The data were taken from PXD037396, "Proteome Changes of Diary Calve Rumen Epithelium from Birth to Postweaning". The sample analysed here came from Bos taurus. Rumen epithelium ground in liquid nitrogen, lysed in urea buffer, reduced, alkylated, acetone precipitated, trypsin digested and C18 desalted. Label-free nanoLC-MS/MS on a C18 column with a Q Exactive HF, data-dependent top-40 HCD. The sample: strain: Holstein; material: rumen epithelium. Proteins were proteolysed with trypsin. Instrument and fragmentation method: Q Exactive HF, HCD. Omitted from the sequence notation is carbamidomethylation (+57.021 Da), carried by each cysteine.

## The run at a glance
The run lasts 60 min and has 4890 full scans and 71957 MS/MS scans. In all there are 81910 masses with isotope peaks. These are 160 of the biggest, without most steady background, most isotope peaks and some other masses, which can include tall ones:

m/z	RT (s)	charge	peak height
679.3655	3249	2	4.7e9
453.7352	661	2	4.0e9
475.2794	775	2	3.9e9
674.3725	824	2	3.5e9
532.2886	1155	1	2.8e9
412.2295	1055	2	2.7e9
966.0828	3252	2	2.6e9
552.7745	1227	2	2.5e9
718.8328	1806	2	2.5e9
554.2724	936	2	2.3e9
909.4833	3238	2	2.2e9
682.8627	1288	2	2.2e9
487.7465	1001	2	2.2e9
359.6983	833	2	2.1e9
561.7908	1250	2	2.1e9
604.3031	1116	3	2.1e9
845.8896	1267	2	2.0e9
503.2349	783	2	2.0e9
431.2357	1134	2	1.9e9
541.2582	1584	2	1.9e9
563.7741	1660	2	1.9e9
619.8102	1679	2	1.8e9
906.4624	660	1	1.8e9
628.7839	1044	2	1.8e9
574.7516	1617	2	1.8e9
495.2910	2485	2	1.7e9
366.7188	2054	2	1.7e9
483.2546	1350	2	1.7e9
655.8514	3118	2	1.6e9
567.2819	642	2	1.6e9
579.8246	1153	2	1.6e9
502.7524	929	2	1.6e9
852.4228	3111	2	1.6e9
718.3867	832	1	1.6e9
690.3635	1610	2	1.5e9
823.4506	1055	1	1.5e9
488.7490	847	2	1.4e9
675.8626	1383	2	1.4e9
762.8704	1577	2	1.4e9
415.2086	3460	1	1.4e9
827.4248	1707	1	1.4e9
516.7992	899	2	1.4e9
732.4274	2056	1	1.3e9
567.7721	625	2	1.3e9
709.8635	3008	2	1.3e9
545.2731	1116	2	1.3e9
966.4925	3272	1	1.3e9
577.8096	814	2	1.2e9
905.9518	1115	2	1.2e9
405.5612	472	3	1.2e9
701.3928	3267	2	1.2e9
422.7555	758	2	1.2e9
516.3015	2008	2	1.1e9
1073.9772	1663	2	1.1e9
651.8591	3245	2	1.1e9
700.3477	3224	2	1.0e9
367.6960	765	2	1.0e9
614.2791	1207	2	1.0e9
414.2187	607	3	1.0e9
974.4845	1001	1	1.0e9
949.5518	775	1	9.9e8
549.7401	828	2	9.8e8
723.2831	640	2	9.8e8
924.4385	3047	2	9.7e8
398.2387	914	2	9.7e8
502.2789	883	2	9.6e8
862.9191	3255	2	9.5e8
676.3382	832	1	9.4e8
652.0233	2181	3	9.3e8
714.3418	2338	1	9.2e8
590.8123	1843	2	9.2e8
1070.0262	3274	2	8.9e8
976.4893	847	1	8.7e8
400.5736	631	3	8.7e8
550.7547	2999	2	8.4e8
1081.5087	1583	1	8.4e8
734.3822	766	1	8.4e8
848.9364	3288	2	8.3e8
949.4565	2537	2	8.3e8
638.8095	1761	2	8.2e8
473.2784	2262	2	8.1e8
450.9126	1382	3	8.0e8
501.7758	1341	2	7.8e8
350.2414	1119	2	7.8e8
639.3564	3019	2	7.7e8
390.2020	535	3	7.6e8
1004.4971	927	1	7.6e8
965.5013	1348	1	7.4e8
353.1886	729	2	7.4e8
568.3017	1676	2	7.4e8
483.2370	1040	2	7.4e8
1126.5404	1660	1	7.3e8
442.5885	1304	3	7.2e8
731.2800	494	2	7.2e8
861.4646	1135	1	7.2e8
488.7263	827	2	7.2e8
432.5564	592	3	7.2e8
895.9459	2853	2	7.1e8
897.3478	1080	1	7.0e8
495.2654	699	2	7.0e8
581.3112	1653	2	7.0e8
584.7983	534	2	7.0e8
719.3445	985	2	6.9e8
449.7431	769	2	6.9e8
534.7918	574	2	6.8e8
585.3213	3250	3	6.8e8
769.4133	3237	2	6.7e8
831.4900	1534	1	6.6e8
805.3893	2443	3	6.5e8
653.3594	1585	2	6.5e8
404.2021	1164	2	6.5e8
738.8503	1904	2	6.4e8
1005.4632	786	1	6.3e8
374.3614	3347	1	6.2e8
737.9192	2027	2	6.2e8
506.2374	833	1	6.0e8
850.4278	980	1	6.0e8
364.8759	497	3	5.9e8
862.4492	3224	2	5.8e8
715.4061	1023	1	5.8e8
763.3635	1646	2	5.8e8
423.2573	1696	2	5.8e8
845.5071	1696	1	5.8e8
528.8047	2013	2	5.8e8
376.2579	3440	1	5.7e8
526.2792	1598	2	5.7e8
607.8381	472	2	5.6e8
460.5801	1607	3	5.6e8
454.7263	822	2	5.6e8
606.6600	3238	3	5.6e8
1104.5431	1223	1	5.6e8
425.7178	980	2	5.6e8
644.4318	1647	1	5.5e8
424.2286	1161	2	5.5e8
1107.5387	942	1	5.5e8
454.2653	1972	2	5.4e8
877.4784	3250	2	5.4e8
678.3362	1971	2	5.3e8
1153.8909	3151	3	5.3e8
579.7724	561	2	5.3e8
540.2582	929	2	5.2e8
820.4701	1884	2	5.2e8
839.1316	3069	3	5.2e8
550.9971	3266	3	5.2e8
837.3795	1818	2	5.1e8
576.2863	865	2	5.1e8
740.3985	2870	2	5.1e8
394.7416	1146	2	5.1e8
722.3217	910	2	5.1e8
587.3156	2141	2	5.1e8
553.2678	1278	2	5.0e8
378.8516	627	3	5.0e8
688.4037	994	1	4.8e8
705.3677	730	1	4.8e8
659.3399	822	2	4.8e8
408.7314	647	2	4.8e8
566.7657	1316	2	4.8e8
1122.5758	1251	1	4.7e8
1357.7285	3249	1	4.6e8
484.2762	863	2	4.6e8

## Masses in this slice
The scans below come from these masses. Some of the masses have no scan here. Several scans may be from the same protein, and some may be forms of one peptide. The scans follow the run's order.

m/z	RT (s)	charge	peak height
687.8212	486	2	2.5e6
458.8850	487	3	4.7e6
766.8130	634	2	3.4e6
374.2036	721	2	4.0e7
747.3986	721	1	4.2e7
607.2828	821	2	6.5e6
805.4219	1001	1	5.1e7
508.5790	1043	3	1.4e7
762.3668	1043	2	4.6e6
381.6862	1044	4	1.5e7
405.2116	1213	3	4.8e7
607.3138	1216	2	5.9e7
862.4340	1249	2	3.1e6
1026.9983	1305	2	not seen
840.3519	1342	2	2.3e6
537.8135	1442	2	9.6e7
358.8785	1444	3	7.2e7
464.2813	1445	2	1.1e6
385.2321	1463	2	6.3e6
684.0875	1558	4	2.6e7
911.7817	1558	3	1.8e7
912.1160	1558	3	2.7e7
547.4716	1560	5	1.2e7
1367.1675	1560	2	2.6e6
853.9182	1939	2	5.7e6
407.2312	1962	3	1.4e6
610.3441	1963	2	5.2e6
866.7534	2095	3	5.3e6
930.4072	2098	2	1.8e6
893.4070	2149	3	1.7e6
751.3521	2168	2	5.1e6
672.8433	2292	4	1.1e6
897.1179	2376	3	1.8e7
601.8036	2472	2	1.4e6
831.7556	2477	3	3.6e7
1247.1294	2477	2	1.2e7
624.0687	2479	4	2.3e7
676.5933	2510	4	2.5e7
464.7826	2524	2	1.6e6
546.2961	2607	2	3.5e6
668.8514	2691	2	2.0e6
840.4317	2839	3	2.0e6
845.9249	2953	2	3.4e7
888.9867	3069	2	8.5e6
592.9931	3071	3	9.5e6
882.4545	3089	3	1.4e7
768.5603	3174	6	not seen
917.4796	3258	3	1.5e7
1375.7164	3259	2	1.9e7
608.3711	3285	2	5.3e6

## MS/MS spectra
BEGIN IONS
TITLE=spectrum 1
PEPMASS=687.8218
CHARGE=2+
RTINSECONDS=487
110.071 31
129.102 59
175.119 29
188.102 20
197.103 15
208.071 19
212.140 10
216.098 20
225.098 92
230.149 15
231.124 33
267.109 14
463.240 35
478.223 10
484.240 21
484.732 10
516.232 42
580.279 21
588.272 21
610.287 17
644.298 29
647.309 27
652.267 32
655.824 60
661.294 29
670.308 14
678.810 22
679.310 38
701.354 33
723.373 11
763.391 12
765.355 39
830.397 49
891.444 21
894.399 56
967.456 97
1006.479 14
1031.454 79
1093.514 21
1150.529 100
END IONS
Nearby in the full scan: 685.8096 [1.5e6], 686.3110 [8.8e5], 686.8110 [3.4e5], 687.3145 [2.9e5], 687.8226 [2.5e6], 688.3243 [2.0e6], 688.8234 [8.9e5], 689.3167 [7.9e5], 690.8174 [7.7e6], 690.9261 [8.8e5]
What each peak is:
y1: 175.119
y4: 478.223
y7: 763.391
y8: 891.444
y9: 1006.479
y10: 1093.514
y11: 1150.529
y12²⁺: 644.298
b2: 225.098
a2: 197.103
p-H2O²⁺: 678.810
Imm-H: 110.071
Potential peptides: {"SHGSDQSVVSSER": 0.90}
Source protein: Thymopoietin (TMPO, F1MCA8)
Probably co-isolated: NTKHEISEM(ox)NR, 2+, precursor 687.83. Ions: b2 216.098, y5 652.267, b6 723.373, y6 765.355, y7 894.399, y8 1031.454

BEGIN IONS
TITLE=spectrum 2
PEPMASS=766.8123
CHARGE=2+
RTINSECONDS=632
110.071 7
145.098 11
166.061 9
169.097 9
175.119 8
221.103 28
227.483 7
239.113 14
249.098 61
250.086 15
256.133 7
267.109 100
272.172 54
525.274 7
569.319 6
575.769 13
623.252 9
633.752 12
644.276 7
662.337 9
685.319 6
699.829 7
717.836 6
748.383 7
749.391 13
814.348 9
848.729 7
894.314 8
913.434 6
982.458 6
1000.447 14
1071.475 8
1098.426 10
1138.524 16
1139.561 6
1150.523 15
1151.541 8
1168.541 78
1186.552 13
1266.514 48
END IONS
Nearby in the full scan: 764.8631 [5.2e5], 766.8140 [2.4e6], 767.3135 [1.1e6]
What each peak is:
y1: 175.119
y2: 272.172
y5: 623.252
y9: 1098.426
y11: 1266.514
y11²⁺: 633.752
b2: 267.109
y5-H3PO4: 525.274
y7-H3PO4: 814.348
y7-H2O: 894.314
y9-H3PO4: 1000.447
y10-H3PO4: 1071.475
y11-H3PO4: 1168.541
b2-H2O: 249.098
a2: 239.113
int PA: 169.097
Imm-H: 110.071
Potential peptides: {"EHPASVECPSS(ph)PR": 0.95}
Source protein: Ladinin 1 (LAD1, A0A3S5ZP82)

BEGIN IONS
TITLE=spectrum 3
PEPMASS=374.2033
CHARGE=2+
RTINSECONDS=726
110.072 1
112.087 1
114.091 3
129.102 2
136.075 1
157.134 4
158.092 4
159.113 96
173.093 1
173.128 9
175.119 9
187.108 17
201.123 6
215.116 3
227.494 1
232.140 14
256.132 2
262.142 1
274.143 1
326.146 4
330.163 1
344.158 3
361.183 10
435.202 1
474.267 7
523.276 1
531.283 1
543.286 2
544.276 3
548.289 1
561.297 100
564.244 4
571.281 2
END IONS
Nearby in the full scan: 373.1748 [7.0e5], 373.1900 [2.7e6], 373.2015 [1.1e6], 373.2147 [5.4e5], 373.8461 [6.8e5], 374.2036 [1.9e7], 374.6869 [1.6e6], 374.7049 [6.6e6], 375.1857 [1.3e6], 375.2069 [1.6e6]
What each peak is:
y1: 175.119
y2: 232.140
y3: 361.183
y4: 474.267
y5: 561.297
b2: 187.108
b3: 274.143
y1-NH3: 158.092
y2-NH3: 215.116
y3-NH3: 344.158
y5-H2O: 543.286
y5-NH3: 544.276
b3-H2O: 256.132
a2: 159.113
int SL-CO: 173.128
int SL: 201.123
int SLE: 330.163
Imm-R-NH3: 112.087
Potential peptides: {"SVSLEGR": 0.99}
Source protein: Alpha-2-macroglobulin like 1 (A2ML1, F1MB32)

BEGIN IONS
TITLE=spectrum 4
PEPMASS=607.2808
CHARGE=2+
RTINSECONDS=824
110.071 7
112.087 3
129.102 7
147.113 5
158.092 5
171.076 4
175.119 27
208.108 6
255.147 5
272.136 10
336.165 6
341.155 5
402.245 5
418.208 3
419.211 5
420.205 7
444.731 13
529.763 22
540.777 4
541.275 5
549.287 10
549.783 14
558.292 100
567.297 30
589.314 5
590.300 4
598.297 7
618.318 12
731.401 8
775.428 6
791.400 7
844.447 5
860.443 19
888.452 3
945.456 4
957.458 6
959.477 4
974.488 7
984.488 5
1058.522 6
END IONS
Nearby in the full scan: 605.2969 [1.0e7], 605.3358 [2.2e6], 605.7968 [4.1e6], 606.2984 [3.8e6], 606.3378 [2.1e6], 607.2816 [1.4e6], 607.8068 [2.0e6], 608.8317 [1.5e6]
What each peak is:
y1: 175.119
y7: 775.428
b2: 272.136
y1-NH3: 158.092
y8-H3PO4: 844.447
y9-H3PO4: 959.477
b3-H3PO4: 341.155
p-H3PO4²⁺: 558.292
Imm-R-NH3: 112.087
Potential peptides: {"RDS(ph)SEVALTR": 0.80}
Source protein: Ladinin 1 (LAD1, A0A3S5ZP82), if the peptide is right

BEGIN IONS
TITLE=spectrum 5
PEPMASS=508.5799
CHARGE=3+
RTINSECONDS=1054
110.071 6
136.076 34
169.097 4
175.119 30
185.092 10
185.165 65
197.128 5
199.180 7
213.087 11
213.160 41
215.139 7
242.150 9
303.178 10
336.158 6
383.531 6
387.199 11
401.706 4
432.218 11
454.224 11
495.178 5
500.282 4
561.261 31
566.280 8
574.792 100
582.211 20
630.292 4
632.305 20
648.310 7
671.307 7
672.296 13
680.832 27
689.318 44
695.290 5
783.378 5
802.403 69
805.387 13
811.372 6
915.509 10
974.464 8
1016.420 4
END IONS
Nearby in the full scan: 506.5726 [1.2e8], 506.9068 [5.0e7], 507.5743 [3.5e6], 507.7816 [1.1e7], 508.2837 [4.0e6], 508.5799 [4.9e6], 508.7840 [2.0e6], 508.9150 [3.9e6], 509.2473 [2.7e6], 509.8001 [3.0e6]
What each peak is:
y1: 175.119
y3: 387.199
y4: 500.282
y9²⁺: 574.792
y9³⁺: 383.531
y10²⁺: 632.305
y11²⁺: 680.832
y11³⁺: 454.224
y9-NH3²⁺: 566.280
Imm-H: 110.071
Imm-Y: 136.076
Potential peptides: {"YPDPEREHLPDR": 0.99}
Source protein: Alpha-2-macroglobulin like 1 (A2ML1, F1MB32)

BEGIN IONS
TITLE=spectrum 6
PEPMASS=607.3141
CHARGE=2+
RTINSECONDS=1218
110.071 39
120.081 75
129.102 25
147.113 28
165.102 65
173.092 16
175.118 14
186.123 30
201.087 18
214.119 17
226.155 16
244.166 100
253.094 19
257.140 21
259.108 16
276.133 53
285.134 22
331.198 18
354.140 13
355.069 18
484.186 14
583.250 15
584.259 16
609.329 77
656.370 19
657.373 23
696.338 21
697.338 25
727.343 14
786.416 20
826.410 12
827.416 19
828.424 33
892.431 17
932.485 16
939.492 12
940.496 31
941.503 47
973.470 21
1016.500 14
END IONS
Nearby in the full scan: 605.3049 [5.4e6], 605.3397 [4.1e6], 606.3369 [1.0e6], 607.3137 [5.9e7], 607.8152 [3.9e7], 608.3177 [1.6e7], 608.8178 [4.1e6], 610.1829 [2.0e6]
What each peak is:
y1: 147.113
y2: 244.166
b2: 276.133
y1-H2O: 129.102
y2-H2O: 226.155
b2-NH3: 259.108
int THD: 354.140
Imm-H: 110.071
Imm-F: 120.081
Potential peptides: {"FQLVETHDPK": 0.90}
Source protein: Alpha-2-macroglobulin like 1 (A2ML1, F1MB32)

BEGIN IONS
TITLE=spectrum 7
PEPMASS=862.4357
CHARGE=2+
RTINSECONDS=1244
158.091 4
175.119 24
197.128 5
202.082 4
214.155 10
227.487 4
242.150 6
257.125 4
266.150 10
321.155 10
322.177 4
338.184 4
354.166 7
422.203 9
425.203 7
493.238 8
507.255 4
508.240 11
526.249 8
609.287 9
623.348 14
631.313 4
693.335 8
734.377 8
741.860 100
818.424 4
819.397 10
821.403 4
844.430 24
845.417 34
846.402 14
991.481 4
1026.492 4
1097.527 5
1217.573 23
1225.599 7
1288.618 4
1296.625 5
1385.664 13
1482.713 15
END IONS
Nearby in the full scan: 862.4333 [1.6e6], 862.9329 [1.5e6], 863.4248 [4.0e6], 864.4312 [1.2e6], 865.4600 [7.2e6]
What each peak is:
y1: 175.119
y5: 507.255
y7: 734.377
y9: 991.481
y11: 1217.573
y11²⁺: 609.287
y12: 1288.618
y13: 1385.664
y13²⁺: 693.335
y14: 1482.713
y14²⁺: 741.860
b2: 242.150
y1-NH3: 158.091
b3-NH3: 322.177
a2: 214.155
int PPA: 266.150
Potential peptides: {"QLPPAPEEQVQSTSGR": 0.99}
Source protein: Ladinin 1 (LAD1, A0A3S5ZP82)

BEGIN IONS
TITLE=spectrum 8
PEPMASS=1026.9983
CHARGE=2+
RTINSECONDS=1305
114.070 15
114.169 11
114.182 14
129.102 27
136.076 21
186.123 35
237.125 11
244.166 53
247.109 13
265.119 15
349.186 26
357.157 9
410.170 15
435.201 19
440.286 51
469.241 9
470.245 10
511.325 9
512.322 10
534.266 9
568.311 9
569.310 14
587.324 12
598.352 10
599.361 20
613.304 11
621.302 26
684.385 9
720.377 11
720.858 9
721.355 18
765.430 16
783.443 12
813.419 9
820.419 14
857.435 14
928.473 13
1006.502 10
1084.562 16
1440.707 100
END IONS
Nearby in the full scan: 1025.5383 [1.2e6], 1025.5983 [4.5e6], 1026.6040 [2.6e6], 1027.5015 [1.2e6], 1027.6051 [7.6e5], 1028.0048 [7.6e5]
What each peak is:
y3: 435.201
y4: 534.266
y5: 621.302
y6: 720.377
y7: 857.435
y8: 928.473
y10: 1084.562
y13: 1440.707
y13²⁺: 720.858
y15²⁺: 813.419
b2: 265.119
b5: 613.304
y1-H2O: 129.102
b2-H2O: 247.109
b3-H2O: 410.170
a2: 237.125
int GK: 186.123
int YGK: 349.186
Imm-Y: 136.076
Potential peptides: {"YTYGKPMQGVAHVSVCQK": 0.99}
Source protein: Alpha-2-macroglobulin like 1 (A2ML1, F1MB32)

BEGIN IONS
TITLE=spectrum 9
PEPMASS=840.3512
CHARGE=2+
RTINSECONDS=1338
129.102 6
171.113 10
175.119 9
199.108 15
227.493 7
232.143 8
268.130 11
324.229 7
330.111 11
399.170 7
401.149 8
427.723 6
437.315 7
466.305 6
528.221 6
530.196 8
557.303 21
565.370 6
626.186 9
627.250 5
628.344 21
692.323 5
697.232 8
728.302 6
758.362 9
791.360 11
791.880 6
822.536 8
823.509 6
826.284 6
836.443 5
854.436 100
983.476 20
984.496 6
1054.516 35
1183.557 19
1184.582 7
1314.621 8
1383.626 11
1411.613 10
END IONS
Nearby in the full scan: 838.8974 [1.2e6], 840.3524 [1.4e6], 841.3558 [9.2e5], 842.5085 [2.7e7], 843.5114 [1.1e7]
What each peak is:
y1: 175.119
y5: 557.303
y6: 628.344
y8: 854.436
y8²⁺: 427.723
y9: 983.476
y10: 1054.516
y11: 1183.557
y12: 1314.621
b2: 199.108
b5: 626.186
b6: 697.232
b7: 826.284
y13-H3PO4: 1383.626
y13-H3PO4²⁺: 692.323
b3-H3PO4: 268.130
b4-H3PO4: 399.170
b5-H3PO4: 528.221
b7-H3PO4: 728.302
a2: 171.113
p-H3PO4²⁺: 791.360
Potential peptides: {"TPS(ph)MEAEPEAPSPTR": 0.98}
Source protein: Ladinin 1 (LAD1, A0A3S5ZP82)

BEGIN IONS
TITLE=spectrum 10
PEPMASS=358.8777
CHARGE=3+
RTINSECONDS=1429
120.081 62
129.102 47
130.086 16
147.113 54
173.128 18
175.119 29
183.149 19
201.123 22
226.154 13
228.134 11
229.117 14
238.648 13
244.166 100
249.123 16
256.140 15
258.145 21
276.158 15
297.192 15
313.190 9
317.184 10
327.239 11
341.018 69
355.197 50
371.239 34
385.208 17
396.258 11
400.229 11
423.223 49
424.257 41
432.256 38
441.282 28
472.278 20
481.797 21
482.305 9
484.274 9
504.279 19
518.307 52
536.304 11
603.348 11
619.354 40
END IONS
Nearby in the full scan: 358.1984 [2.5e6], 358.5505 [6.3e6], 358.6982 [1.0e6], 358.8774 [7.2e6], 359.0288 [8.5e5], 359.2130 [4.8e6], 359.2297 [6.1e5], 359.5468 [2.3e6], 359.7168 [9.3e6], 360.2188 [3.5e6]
What each peak is:
y1: 147.113
y2: 244.166
y4: 472.278
y7²⁺: 400.229
b4: 504.279
b5: 603.348
y1-H2O: 129.102
y1-NH3: 130.086
y2-H2O: 226.154
y3-H2O: 355.197
Imm-F: 120.081
Potential peptides: {"FKVEVVEPK": 0.99}
Source protein: Alpha-2-macroglobulin like 1 (A2ML1, F1MB32)

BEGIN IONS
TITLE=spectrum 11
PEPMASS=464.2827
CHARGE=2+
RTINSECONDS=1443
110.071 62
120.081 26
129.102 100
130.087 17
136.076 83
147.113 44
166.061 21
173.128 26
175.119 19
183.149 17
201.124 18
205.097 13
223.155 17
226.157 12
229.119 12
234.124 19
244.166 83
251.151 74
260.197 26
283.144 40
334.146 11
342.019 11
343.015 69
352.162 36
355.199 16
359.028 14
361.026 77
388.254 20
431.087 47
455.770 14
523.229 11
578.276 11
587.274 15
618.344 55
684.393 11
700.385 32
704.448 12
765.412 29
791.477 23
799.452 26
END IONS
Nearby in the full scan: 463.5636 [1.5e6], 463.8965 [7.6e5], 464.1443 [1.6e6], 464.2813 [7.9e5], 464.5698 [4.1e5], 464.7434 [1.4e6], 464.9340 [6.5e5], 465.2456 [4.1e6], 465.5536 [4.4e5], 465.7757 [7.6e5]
What each peak is:
y1: 147.113
y2: 244.166
y6: 700.385
y7: 799.452
b6: 684.393
y1-H2O: 129.102
y1-NH3: 130.087
y2-H2O: 226.157
y3-H2O: 355.199
p-NH3²⁺: 455.770
Potential peptides: {"KVEVVEPK": 0.99}
Source protein: Alpha-2-macroglobulin like 1 (A2ML1, F1MB32)

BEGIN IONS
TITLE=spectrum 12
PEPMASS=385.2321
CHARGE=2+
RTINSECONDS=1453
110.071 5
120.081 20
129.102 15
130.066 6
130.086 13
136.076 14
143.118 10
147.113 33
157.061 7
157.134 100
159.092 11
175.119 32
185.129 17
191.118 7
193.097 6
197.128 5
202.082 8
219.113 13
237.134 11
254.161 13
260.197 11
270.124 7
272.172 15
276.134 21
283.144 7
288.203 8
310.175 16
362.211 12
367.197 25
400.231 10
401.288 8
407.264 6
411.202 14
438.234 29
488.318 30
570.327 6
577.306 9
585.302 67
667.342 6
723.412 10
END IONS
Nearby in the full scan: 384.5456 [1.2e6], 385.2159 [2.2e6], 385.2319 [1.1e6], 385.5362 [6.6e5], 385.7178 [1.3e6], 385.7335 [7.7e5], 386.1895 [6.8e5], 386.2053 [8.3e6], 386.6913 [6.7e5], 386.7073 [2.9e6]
What each peak is: none
Potential peptides: no peptide assigned

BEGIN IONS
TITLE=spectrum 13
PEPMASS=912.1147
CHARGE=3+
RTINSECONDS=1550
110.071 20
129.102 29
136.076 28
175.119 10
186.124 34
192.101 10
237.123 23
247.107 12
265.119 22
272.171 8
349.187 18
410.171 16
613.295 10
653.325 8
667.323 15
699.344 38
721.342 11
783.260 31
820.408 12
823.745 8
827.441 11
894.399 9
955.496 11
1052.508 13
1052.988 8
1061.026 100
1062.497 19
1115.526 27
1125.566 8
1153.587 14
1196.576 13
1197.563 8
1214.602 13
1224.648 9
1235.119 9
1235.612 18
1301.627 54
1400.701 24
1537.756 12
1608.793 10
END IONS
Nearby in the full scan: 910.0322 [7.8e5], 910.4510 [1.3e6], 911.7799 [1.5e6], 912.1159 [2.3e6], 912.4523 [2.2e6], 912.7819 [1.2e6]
What each peak is:
y1: 175.119
y5: 699.344
y6: 827.441
y7: 955.496
y8: 1115.526
y9: 1214.602
y10: 1301.627
y11: 1400.701
y12: 1537.756
y13: 1608.793
y18²⁺: 1061.026
y20²⁺: 1153.587
y21²⁺: 1235.119
y21³⁺: 823.745
b2: 265.119
b5: 613.295
b11: 1196.576
b12²⁺: 667.323
y9-NH3: 1197.563
y18-NH3²⁺: 1052.508
b2-H2O: 247.107
b3-H2O: 410.171
a2: 237.123
int GK: 186.124
int YGK: 349.187
Imm-H: 110.071
Imm-Y: 136.076
y21²⁺ 13C: 1235.612
Potential peptides: {"YTYGKPMQGVAHVSVCQKPYTYR as its M+1 isotope": 0.99}
Source protein: Alpha-2-macroglobulin like 1 (A2ML1, F1MB32)

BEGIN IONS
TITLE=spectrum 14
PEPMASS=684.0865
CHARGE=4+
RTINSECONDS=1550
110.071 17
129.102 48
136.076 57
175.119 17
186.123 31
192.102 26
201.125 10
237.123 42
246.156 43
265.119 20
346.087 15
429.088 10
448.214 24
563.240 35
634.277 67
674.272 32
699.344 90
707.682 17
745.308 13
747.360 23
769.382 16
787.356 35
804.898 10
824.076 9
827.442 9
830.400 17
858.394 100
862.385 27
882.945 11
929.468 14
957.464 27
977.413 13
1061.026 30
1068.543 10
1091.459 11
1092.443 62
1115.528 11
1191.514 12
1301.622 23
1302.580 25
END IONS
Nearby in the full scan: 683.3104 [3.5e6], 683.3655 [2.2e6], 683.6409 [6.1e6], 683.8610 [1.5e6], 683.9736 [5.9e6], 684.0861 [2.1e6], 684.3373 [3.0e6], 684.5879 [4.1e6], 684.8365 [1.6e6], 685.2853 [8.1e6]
Compared with scan 8, the neutral mass is about 680.33 Da heavier. Recurring here: that scan's b2. Moved by the same mass, divided by the ion's charge: that scan's y3 to 1115.528 (y8 here), y5 to 1301.622 (y10 here), y13²⁺ to 1061.026 (y18²⁺ here).
What each peak is:
y1: 175.119
y5: 699.344
y6: 827.442
y8: 1115.528
y10: 1301.622
y12²⁺: 769.382
y13²⁺: 804.898
y15²⁺: 882.945
y18²⁺: 1061.026
y18³⁺: 707.682
b2: 265.119
a2: 237.123
Imm-H: 110.071
Imm-Y: 136.076
Potential peptides: {"YTYGKPMQGVAHVSVCQKPYTYR": 0.90}
Source protein: Alpha-2-macroglobulin like 1 (A2ML1, F1MB32)
Probably co-isolated: GDRSEELAVNDDLADSDAR, 3+, precursor 683.31. Ions: y2 246.156, y4 448.214, y5 563.240, y6 634.277, b6 674.272, y7 747.360, b7 787.356, b8 858.394, y8 862.385, b9 957.464, y9 977.413, y10 1091.459

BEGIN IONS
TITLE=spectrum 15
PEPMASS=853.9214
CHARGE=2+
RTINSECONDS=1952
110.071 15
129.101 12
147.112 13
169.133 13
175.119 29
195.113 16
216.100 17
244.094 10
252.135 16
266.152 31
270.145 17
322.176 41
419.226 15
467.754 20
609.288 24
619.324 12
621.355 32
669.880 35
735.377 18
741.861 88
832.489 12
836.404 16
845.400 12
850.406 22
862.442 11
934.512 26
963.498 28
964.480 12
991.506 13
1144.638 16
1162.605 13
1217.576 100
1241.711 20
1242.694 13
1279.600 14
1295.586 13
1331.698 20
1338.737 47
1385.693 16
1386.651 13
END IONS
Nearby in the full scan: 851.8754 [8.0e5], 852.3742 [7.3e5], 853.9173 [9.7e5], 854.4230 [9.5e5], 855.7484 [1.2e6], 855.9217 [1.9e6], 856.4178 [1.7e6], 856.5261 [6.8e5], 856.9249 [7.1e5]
Compared with scan 7, this peptide measures about 17.03 Da lighter. The peaks in common include that scan's y1, y11, y11²⁺, y13 and y14²⁺.
What each peak is:
y1: 175.119
y8: 862.442
y11: 1217.576
y11²⁺: 609.288
y13: 1385.693
y14²⁺: 741.861
b3: 322.176
b4: 419.226
b8: 845.400
int PPA: 266.152
Potential peptides: {"(pyro)-QLPPAPEEQVQSTSGR": 0.90}
Source protein: Ladinin 1 (LAD1, A0A3S5ZP82)

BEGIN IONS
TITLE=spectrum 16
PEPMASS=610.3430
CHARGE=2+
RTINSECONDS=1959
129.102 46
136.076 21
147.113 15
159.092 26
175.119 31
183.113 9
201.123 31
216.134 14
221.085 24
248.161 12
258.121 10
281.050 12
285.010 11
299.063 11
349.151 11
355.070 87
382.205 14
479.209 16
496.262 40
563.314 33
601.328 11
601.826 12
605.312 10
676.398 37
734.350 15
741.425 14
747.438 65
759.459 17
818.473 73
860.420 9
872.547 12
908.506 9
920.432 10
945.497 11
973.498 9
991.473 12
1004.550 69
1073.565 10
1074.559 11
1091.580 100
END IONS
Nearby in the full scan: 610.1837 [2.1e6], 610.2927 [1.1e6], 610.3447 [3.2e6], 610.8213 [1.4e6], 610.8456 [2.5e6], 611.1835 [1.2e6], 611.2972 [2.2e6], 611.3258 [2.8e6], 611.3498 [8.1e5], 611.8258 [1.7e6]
What each peak is:
y1: 175.119
y5: 563.314
y6: 676.398
y7: 747.438
y8: 818.473
y9: 1004.550
y10: 1091.580
b2: 216.134
y10-H2O: 1073.565
y10-NH3: 1074.559
p-NH3²⁺: 601.826
int LS-H2O: 183.113
int LS: 201.123
int WA: 258.121
Imm-W: 159.092
Potential peptides: {"KSWAALSSLTR": 0.99}
Source protein: Ladinin 1 (LAD1, A0A3S5ZP82)

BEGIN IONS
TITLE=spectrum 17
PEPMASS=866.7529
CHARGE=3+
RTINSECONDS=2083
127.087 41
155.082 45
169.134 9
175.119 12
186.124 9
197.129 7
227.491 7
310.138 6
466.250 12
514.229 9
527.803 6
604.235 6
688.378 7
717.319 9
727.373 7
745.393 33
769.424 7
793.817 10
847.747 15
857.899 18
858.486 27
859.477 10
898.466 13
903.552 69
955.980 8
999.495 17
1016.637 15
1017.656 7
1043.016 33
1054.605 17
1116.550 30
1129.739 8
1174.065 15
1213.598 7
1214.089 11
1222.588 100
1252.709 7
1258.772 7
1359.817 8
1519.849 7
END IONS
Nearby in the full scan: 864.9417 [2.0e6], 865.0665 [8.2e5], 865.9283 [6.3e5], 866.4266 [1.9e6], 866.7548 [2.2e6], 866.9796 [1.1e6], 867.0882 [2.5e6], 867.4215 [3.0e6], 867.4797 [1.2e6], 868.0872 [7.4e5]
What each peak is:
y1: 175.119
y8: 688.378
y9: 745.393
y10: 858.486
y12: 1054.605
y12²⁺: 527.803
y14: 1252.709
y16²⁺: 769.424
y18²⁺: 898.466
y19²⁺: 955.980
y20²⁺: 999.495
y21²⁺: 1043.016
y22²⁺: 1116.550
y23²⁺: 1174.065
y24²⁺: 1222.588
y25³⁺: 847.747
b2: 155.082
b5: 514.229
y9-H2O: 727.373
y16-H2O: 1519.849
y24-H2O²⁺: 1213.598
y24-NH3²⁺: 1214.089
a2: 127.087
int PV-CO: 169.134
int PV: 197.129
int PPD: 310.138
Potential peptides: {"GPPDFSSDEEREPTPVLGSGAAVAGR": 0.99}
Source protein: Thymopoietin (TMPO, F1MCA8)
Probably co-isolated: NVCTELLPIVKPHGR, 2+, precursor 866.98. Ions: y4 466.250, y8 903.552, y9 1016.637, y11 1258.772, y12 1359.817

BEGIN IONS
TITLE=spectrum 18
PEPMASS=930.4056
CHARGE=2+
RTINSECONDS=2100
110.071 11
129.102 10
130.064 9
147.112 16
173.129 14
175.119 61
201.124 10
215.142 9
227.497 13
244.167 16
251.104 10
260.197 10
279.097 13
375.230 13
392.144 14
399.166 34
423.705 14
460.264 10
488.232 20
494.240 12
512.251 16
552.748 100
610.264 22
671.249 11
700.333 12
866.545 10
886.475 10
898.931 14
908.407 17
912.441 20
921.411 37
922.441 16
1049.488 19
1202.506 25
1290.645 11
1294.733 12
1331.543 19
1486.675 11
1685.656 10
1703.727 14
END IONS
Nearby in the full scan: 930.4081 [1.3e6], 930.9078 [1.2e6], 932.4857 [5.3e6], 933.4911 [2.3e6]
What each peak is:
y1: 175.119
y3: 460.264
y7²⁺: 488.232
y8²⁺: 552.748
y9²⁺: 610.264
b3: 399.166
b4: 512.251
y5-NH3: 700.333
y9-NH3: 1202.506
y10-NH3: 1331.543
b4-H2O: 494.240
p-H2O²⁺: 921.411
int TL: 215.142
Potential peptides: {"(pyro)-QWTLEDEEEQERER": 0.99}
Source protein: Ladinin 1 (LAD1, A0A3S5ZP82)

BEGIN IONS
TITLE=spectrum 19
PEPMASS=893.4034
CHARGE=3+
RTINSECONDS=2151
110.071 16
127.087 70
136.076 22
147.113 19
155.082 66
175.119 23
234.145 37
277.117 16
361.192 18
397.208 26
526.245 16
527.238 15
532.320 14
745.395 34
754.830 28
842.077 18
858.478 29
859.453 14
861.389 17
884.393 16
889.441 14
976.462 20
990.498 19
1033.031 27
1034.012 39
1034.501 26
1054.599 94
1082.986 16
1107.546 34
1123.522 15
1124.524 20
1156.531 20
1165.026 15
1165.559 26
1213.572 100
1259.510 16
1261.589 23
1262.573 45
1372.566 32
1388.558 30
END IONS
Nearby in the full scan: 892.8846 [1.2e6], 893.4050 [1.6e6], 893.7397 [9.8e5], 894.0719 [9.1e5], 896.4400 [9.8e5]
What each peak is:
y1: 175.119
y9: 745.395
y10: 858.478
y12: 1054.599
y21²⁺: 1082.986
y22²⁺: 1156.531
y24²⁺: 1262.573
b2: 155.082
y20-H3PO4²⁺: 990.498
y21-H3PO4²⁺: 1034.012
y22-H3PO4²⁺: 1107.546
y24-H3PO4²⁺: 1213.572
a2: 127.087
Potential peptides: {"GPPDFSSDEEREPT(ph)PVLGSGAAVAGR": 0.45, "GPPDFSS(ph)DEEREPTPVLGSGAAVAGR": 0.35}
Localization is not certain.
Source protein: Thymopoietin (TMPO, F1MCA8), if the peptide is right

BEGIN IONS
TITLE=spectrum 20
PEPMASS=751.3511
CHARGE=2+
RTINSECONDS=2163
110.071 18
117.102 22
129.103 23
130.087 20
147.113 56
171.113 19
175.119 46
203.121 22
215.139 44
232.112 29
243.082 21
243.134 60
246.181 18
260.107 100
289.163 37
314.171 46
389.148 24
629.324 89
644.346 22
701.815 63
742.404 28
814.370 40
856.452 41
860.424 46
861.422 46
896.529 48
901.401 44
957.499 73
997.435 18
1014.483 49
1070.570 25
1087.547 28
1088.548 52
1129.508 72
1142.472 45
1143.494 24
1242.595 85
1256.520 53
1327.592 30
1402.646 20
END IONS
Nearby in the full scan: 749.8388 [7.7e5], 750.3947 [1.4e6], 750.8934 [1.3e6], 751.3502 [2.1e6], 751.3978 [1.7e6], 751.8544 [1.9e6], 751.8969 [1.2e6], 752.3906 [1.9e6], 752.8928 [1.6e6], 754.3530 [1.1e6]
What each peak is: none
Potential peptides: unidentified

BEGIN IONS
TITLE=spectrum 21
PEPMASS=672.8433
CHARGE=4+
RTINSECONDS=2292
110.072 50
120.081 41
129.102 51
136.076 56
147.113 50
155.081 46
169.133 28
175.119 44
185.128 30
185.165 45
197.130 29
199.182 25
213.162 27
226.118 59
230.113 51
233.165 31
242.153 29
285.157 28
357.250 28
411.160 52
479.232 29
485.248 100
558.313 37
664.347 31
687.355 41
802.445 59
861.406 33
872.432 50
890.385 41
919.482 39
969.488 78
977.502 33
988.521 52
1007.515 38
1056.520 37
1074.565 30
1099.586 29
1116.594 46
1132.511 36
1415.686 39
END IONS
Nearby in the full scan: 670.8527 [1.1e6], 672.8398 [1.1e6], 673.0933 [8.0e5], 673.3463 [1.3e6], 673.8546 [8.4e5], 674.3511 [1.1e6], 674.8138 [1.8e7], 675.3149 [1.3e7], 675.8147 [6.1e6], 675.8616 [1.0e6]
What each peak is:
y1: 175.119
y4: 558.313
y5: 687.355
y7: 872.432
y8: 969.488
y8²⁺: 485.248
y9: 1056.520
b4-NH3: 411.160
int NGI: 285.157
Imm-H: 110.072
Imm-F: 120.081
Imm-Y: 136.076
Potential peptides: {"QQNGIFIQTDKPVYSPGQEVHFR": 0.90}
Source protein: Alpha-2-macroglobulin like 1 (A2ML1, F1MB32)

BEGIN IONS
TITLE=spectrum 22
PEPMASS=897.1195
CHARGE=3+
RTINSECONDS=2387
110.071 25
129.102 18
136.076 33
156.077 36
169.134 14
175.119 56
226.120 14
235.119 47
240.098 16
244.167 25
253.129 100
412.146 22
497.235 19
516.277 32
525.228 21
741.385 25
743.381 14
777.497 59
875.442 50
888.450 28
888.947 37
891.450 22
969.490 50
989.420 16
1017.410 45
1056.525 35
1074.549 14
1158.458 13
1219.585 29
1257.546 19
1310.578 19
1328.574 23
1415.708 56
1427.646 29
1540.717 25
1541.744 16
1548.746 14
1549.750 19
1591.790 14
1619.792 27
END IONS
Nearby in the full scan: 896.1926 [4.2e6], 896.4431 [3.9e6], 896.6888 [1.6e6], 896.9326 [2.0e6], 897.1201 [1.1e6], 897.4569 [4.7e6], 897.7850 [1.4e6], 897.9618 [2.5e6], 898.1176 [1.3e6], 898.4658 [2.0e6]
Relative to scan 21, this peptide measures about 0.99 Da heavier. Recurring here: scan 21's y1, y8 and y9.
What each peak is:
y1: 175.119
y8: 969.490
y9: 1056.525
y10: 1219.585
y12: 1415.708
y18²⁺: 1074.549
b2-NH3: 240.098
b4-NH3: 412.146
b5-NH3: 525.228
p-NH3³⁺: 891.450
Imm-H: 110.071
Imm-Y: 136.076
Potential peptides: {"QQN(deam)GIFIQTDKPVYSPGQEVHFR": 0.80}
Source protein: Alpha-2-macroglobulin like 1 (A2ML1, F1MB32), if the peptide is right

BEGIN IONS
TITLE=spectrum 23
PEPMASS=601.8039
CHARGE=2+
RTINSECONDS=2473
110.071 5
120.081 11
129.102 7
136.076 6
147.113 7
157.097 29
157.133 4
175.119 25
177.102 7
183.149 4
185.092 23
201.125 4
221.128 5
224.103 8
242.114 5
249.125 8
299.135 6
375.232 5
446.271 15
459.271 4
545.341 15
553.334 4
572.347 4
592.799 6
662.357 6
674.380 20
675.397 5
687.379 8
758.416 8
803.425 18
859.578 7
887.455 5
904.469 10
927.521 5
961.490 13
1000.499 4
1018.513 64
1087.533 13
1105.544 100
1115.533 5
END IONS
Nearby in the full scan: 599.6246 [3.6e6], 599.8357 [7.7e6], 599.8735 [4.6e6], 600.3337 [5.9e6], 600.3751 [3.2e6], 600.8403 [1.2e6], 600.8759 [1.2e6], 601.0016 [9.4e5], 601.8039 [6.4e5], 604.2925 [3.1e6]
What each peak is:
y1: 175.119
y3: 375.232
y4: 446.271
y5: 545.341
y6: 674.380
y7: 803.425
y8: 904.469
y9: 961.490
y10: 1018.513
y11: 1105.544
b2: 185.092
b3: 242.114
b4: 299.135
y8-NH3: 887.455
y10-H2O: 1000.499
y11-H2O: 1087.533
b3-H2O: 224.103
a2: 157.097
p-H2O²⁺: 592.799
int TV: 201.125
Potential peptides: {"PSGGTEEVATVR": 0.99}
Source protein: Alpha-2-macroglobulin like 1 (A2ML1, F1MB32)

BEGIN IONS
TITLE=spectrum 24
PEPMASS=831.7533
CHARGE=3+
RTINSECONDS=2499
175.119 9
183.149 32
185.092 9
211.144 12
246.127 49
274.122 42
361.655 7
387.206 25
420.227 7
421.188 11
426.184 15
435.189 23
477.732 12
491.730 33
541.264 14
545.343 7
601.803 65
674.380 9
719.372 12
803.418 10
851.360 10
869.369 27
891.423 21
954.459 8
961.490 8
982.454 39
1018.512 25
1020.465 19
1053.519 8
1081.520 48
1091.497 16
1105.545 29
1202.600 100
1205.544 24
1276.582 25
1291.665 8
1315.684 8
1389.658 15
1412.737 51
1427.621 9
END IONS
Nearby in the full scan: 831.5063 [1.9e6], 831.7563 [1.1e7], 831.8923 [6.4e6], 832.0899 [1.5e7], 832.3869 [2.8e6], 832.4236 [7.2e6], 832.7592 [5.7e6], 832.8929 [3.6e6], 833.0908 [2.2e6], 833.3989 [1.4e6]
Against scan 23, this peptide measures about 1290.64 Da heavier. Shared peaks include scan 23's y1, y5, y6, y7, y9, y10 and y11.
What each peak is:
y1: 175.119
y5: 545.343
y6: 674.380
y7: 803.418
y9: 961.490
y10: 1018.512
y11: 1105.545
y12: 1202.600
y12²⁺: 601.803
y13: 1315.684
y14: 1412.737
y20²⁺: 1053.519
b6²⁺: 361.655
b7: 869.369
b7²⁺: 435.189
b8: 982.454
b8²⁺: 491.730
b9: 1081.520
b9²⁺: 541.264
b11: 1291.665
b7-H2O: 851.360
b7-H2O²⁺: 426.184
a8: 954.459
int PL-CO: 183.149
int PS: 185.092
int PL: 211.144
Potential peptides: {"HLHCSSFLVPLPSGGTEEVATVR": 0.99}
Source protein: Alpha-2-macroglobulin like 1 (A2ML1, F1MB32)
Probably co-isolated: CLLANAEGDGELCIK, 2+, precursor 831.89. Ions: b2 274.122, b3 387.206, y3 420.227, y6 719.372, y8 891.423, y9 1020.465, y10 1091.497, y11 1205.544, y12 1276.582, y13 1389.658

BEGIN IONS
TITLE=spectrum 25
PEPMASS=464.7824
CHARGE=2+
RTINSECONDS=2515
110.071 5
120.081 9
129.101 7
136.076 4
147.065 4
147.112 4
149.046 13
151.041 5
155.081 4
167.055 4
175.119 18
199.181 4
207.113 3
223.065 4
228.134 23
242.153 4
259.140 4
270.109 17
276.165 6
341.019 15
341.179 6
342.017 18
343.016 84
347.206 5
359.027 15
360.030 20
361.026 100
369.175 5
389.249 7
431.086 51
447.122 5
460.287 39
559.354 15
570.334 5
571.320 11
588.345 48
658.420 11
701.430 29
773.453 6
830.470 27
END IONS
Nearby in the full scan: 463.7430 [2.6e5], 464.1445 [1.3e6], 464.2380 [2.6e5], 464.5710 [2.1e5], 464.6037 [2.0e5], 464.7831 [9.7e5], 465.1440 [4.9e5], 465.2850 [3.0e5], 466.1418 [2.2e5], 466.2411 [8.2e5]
What each peak is:
y1: 175.119
y2: 276.165
y3: 389.249
y4: 460.287
y5: 588.345
y6: 701.430
b3: 228.134
y2-NH3: 259.140
y5-H2O: 570.334
y5-NH3: 571.320
Potential peptides: {"GGLLQALTR": 0.99}
Source protein: Thymopoietin (TMPO, F1MCA8)

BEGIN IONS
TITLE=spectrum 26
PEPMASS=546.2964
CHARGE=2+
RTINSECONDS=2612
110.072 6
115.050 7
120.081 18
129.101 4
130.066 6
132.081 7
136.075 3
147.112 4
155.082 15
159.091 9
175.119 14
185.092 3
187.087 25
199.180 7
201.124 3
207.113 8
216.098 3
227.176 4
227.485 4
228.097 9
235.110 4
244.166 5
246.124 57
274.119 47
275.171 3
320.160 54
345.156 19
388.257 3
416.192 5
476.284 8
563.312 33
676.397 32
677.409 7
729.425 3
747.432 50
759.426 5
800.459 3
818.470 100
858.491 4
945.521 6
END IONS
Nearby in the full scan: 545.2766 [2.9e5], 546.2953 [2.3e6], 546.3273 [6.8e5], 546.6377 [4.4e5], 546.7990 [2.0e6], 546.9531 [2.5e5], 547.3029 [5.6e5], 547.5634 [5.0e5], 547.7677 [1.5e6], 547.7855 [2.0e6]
Relative to scan 16, the neutral mass is about 128.09 Da lighter. Shared peaks include that scan's y1, y5, y6, y7 and y8.
What each peak is:
y1: 175.119
y4: 476.284
y5: 563.312
y6: 676.397
y7: 747.432
y8: 818.470
b2: 274.119
b3: 345.156
b4: 416.192
y7-H2O: 729.425
y8-H2O: 800.459
a2: 246.124
int LS: 201.124
Imm-W: 159.091
Potential peptides: {"SWAALSSLTR": 0.99}
Source protein: Ladinin 1 (LAD1, A0A3S5ZP82)
Probably co-isolated: FSVEEIIQK, 2+, precursor 546.80. Ions: y1 147.112, y2 275.171, y3 388.257, y6 759.426, y7 858.491, y8 945.521

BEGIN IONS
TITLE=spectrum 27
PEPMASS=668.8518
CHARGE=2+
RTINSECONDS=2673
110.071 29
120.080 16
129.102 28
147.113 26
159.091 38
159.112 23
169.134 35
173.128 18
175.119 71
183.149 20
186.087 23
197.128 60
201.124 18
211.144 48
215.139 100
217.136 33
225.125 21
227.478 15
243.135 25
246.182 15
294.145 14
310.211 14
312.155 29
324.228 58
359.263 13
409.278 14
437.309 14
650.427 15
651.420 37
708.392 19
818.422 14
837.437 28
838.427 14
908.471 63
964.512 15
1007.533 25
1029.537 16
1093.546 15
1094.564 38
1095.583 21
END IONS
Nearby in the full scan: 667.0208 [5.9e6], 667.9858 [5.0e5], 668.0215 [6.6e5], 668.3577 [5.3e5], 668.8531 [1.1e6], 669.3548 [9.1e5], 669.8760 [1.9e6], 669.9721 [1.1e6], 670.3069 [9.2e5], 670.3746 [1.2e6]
What each peak is:
y1: 147.113
y2: 246.182
y3: 359.263
y6: 708.392
y7: 837.437
y8: 908.471
y9: 1007.533
y10: 1094.564
b2: 243.135
y1-H2O: 129.102
b2-H2O: 225.125
b3-H2O: 312.155
a2: 215.139
Imm-F: 120.080
Potential peptides: {"ELSVAEDSFLVK": 0.99}
Source protein: Alpha-2-macroglobulin like 1 (A2ML1, F1MB32)

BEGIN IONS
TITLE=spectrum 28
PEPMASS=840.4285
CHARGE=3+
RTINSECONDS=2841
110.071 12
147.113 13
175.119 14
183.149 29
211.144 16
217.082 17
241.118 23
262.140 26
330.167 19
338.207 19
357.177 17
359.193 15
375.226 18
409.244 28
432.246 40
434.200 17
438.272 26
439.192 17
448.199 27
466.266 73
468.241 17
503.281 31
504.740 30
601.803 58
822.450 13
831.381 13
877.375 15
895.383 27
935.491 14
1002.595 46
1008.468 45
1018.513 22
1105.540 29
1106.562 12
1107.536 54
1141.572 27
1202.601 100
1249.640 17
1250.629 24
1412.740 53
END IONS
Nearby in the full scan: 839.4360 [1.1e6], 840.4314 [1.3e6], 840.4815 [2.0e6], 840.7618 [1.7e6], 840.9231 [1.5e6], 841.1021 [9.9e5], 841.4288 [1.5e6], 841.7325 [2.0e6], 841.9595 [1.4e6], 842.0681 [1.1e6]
What each peak is:
y1: 175.119
y10: 1018.513
y11: 1105.540
y12: 1202.601
y12²⁺: 601.803
y14: 1412.740
b7: 895.383
b7²⁺: 448.199
b8: 1008.468
b8²⁺: 504.740
b9: 1107.536
b7-H2O: 877.375
b7-H2O²⁺: 439.192
int PL-CO: 183.149
int PL: 211.144
Imm-H: 110.071
Potential peptides: {"(+26)-HLHCSSFLVPLPSGGTEEVATVR": 0.25}
Source protein: Alpha-2-macroglobulin like 1 (A2ML1, F1MB32), if the peptide is right

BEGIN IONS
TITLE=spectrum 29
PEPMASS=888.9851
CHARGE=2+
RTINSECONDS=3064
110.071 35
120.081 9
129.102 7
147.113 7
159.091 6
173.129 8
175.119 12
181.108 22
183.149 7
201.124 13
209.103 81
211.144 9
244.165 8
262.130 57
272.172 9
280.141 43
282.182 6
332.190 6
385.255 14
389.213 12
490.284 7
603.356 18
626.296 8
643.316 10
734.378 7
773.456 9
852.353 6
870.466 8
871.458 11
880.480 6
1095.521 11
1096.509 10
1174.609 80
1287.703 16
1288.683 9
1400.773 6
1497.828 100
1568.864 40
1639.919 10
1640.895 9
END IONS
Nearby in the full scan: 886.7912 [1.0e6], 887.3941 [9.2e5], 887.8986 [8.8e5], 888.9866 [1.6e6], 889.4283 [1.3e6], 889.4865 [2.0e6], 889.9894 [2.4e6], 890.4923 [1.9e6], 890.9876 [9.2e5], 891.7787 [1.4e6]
What each peak is:
y1: 175.119
y2: 272.172
y3: 385.255
y6: 734.378
y10: 1174.609
y11: 1287.703
y12: 1400.773
y13: 1497.828
y14: 1568.864
y15: 1639.919
b2: 209.103
b3: 280.141
b6: 603.356
b3-H2O: 262.130
a2: 181.108
p-NH3²⁺: 880.480
int PI-CO: 183.149
int PI: 211.144
int API: 282.182
Imm-H: 110.071
Imm-F: 120.081
Potential peptides: {"HAAPILPITEFSDIPR": 0.99}
Source protein: Thymopoietin (TMPO, F1MCA8)

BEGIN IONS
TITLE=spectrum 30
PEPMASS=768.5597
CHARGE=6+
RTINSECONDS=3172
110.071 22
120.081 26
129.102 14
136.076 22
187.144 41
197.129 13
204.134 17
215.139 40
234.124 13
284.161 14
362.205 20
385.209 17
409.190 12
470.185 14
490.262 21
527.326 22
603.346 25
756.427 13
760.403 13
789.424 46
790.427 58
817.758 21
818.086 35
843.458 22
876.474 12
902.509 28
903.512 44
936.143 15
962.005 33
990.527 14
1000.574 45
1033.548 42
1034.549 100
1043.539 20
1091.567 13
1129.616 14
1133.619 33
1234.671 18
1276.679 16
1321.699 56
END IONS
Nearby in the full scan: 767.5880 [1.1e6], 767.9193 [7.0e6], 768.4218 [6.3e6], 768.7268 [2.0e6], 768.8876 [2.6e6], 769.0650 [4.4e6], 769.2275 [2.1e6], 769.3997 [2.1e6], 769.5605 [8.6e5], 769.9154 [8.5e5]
What each peak is:
y2: 204.134
y6: 756.427
y7: 843.458
y8: 990.527
y9: 1091.567
b5: 527.326
b17²⁺: 962.005
b18²⁺: 1043.539
b21³⁺: 817.758
y1-H2O: 129.102
int ITF: 362.205
int PDQE: 470.185
Imm-H: 110.071
Imm-F: 120.081
Imm-Y: 136.076
b21³⁺ 13C: 818.086
Potential peptides: {"RLSGILECGRPQEVLVDYHIDPADAKPDQEITFSYYLIGK": 0.60}
Source protein: Alpha-2-macroglobulin like 1 (A2ML1, F1MB32), if the peptide is right

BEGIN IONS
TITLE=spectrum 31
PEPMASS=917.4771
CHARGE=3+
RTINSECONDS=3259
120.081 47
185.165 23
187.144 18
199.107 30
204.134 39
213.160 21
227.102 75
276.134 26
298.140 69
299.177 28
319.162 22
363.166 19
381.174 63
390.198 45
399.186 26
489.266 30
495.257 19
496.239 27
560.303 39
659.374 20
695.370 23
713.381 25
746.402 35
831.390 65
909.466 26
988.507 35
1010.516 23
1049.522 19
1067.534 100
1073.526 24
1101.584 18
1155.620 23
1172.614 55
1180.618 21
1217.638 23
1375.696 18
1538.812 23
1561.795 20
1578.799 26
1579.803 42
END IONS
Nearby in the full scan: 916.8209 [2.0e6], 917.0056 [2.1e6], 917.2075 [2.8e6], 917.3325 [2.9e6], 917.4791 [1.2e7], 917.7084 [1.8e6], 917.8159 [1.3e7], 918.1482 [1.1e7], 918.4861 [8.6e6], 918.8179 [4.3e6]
What each peak is:
y2: 204.134
y3: 319.162
y4: 390.198
y5: 489.266
y6: 560.303
y7: 659.374
y8: 746.402
y9: 909.466
y10: 1010.516
y11: 1067.534
y12: 1180.618
y16: 1578.799
b7: 713.381
b9: 988.507
b10: 1101.584
y11-H2O: 1049.522
b5-H2O: 495.257
b5-NH3: 496.239
b7-H2O: 695.370
int IV-CO: 185.165
int PE-CO: 199.107
int IV: 213.160
int PE: 227.102
int FQ: 276.134
int APE: 298.140
int SFQ: 363.166
int PEAT: 399.186
Imm-F: 120.081
y16 13C: 1579.803
Potential peptides: {"QGIVDLSFQLAPEATLGTYSVAVADGK": 0.99}
Source protein: Alpha-2-macroglobulin like 1 (A2ML1, F1MB32)

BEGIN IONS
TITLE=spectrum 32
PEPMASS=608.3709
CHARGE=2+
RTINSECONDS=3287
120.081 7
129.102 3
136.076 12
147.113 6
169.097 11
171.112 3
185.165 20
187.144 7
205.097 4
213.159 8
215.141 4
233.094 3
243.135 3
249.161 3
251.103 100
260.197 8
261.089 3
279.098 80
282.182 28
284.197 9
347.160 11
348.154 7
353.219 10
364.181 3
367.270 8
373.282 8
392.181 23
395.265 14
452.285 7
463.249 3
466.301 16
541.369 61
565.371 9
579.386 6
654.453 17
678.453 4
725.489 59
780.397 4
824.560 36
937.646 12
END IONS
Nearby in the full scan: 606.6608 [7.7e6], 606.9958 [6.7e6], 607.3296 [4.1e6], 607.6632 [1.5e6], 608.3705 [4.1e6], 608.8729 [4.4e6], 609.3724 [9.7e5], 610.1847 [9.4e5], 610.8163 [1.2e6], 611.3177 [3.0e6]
What each peak is:
y1: 147.113
y2: 260.197
y3: 373.282
y5: 541.369
y6: 654.453
y7: 725.489
y8: 824.560
y9: 937.646
b2: 279.098
b3: 392.181
y1-H2O: 129.102
b2-H2O: 261.089
a2: 251.103
int PA: 169.097
int VA: 171.112
int LV-CO: 185.165
int LV: 213.159
int ALP: 282.182
int LVA: 284.197
int ALPA: 353.219
int LPAL: 395.265
Imm-Y: 136.076
Potential peptides: {"N(deam)YLVALPALLK": 0.98}
Source protein: Alpha-2-macroglobulin like 1 (A2ML1, F1MB32)

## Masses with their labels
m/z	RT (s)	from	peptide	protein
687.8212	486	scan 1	SHGSDQSVVSSER	TMPO
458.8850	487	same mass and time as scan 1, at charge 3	SHGSDQSVVSSER	TMPO
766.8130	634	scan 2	EHPASVECPSS(ph)PR	LAD1
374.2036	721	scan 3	SVSLEGR	A2ML1
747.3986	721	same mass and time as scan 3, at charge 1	SVSLEGR	A2ML1
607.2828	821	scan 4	RDS(ph)SEVALTR (uncertain)	LAD1, if the peptide is right
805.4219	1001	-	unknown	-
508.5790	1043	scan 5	YPDPEREHLPDR	A2ML1
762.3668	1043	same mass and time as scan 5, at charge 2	YPDPEREHLPDR	A2ML1
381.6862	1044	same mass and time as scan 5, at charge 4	YPDPEREHLPDR	A2ML1
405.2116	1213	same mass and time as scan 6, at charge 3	FQLVETHDPK	A2ML1
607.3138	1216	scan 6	FQLVETHDPK	A2ML1
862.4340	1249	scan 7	QLPPAPEEQVQSTSGR	LAD1
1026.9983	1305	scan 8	YTYGKPMQGVAHVSVCQK	A2ML1
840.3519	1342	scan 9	TPS(ph)MEAEPEAPSPTR	LAD1
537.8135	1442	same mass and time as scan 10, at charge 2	FKVEVVEPK	A2ML1
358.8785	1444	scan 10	FKVEVVEPK	A2ML1
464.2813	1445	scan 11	KVEVVEPK	A2ML1
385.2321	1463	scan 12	unknown	-
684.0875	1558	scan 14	YTYGKPMQGVAHVSVCQKPYTYR	A2ML1
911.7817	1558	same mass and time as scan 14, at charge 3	YTYGKPMQGVAHVSVCQKPYTYR	A2ML1
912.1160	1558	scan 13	YTYGKPMQGVAHVSVCQKPYTYR as its M+1 isotope	A2ML1
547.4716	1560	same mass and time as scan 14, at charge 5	YTYGKPMQGVAHVSVCQKPYTYR	A2ML1
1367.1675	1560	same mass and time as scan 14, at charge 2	YTYGKPMQGVAHVSVCQKPYTYR	A2ML1
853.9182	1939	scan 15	(pyro)-QLPPAPEEQVQSTSGR	LAD1
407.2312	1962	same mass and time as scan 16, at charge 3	KSWAALSSLTR	LAD1
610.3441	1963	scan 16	KSWAALSSLTR	LAD1
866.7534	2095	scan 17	GPPDFSSDEEREPTPVLGSGAAVAGR	TMPO
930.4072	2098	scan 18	(pyro)-QWTLEDEEEQERER	LAD1
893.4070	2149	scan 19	GPPDFSSDEEREPT(ph)PVLGSGAAVAGR (only a guess)	TMPO, if the peptide is right
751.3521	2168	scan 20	unknown	-
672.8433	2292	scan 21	QQNGIFIQTDKPVYSPGQEVHFR	A2ML1
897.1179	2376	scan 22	QQN(deam)GIFIQTDKPVYSPGQEVHFR (uncertain)	A2ML1, if the peptide is right
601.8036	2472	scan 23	PSGGTEEVATVR	A2ML1
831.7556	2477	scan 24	HLHCSSFLVPLPSGGTEEVATVR	A2ML1
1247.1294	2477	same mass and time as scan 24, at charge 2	HLHCSSFLVPLPSGGTEEVATVR	A2ML1
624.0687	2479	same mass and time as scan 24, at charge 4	HLHCSSFLVPLPSGGTEEVATVR	A2ML1
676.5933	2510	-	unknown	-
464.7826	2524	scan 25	GGLLQALTR	TMPO
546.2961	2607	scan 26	SWAALSSLTR	LAD1
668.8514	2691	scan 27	ELSVAEDSFLVK	A2ML1
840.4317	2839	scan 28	(+26)-HLHCSSFLVPLPSGGTEEVATVR (only a guess)	A2ML1, if the peptide is right
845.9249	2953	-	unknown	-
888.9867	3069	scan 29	HAAPILPITEFSDIPR	TMPO
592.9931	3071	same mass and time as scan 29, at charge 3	HAAPILPITEFSDIPR	TMPO
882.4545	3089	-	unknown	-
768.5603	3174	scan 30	RLSGILECGRPQEVLVDYHIDPADAKPDQEITFSYYLIGK (uncertain)	A2ML1, if the peptide is right
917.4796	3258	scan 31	QGIVDLSFQLAPEATLGTYSVAVADGK	A2ML1
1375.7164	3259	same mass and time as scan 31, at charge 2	QGIVDLSFQLAPEATLGTYSVAVADGK	A2ML1
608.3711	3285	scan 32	N(deam)YLVALPALLK	A2ML1

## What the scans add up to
- Scans 1, 17, 25 and 29: 4 peptides of Thymopoietin (TMPO, F1MCA8). These scans cover residues 61-86, 341-353, 438-446 and 502-517 of its 652 residues. Scan 19 may belong here too.
- Scans 2, 7, 9, 15, 16, 18 and 26: 6 peptides of Ladinin 1 (LAD1, A0A3S5ZP82). These scans cover residues 6-30, 108-123, 235-247 and 283-297 of its 668 residues. Scan 4 may belong here too.
- Scans 3, 5, 6, 8, 10, 11, 13, 14, 21, 23, 24, 27, 31 and 32: 13 peptides of Alpha-2-macroglobulin like 1 (A2ML1, F1MB32). These scans cover residues 24-34, 77-99, 120-142, 180-206, 221-241, 246-280 and 414-430 of its 1458 residues. Scans 22, 28 and 30 may belong here too.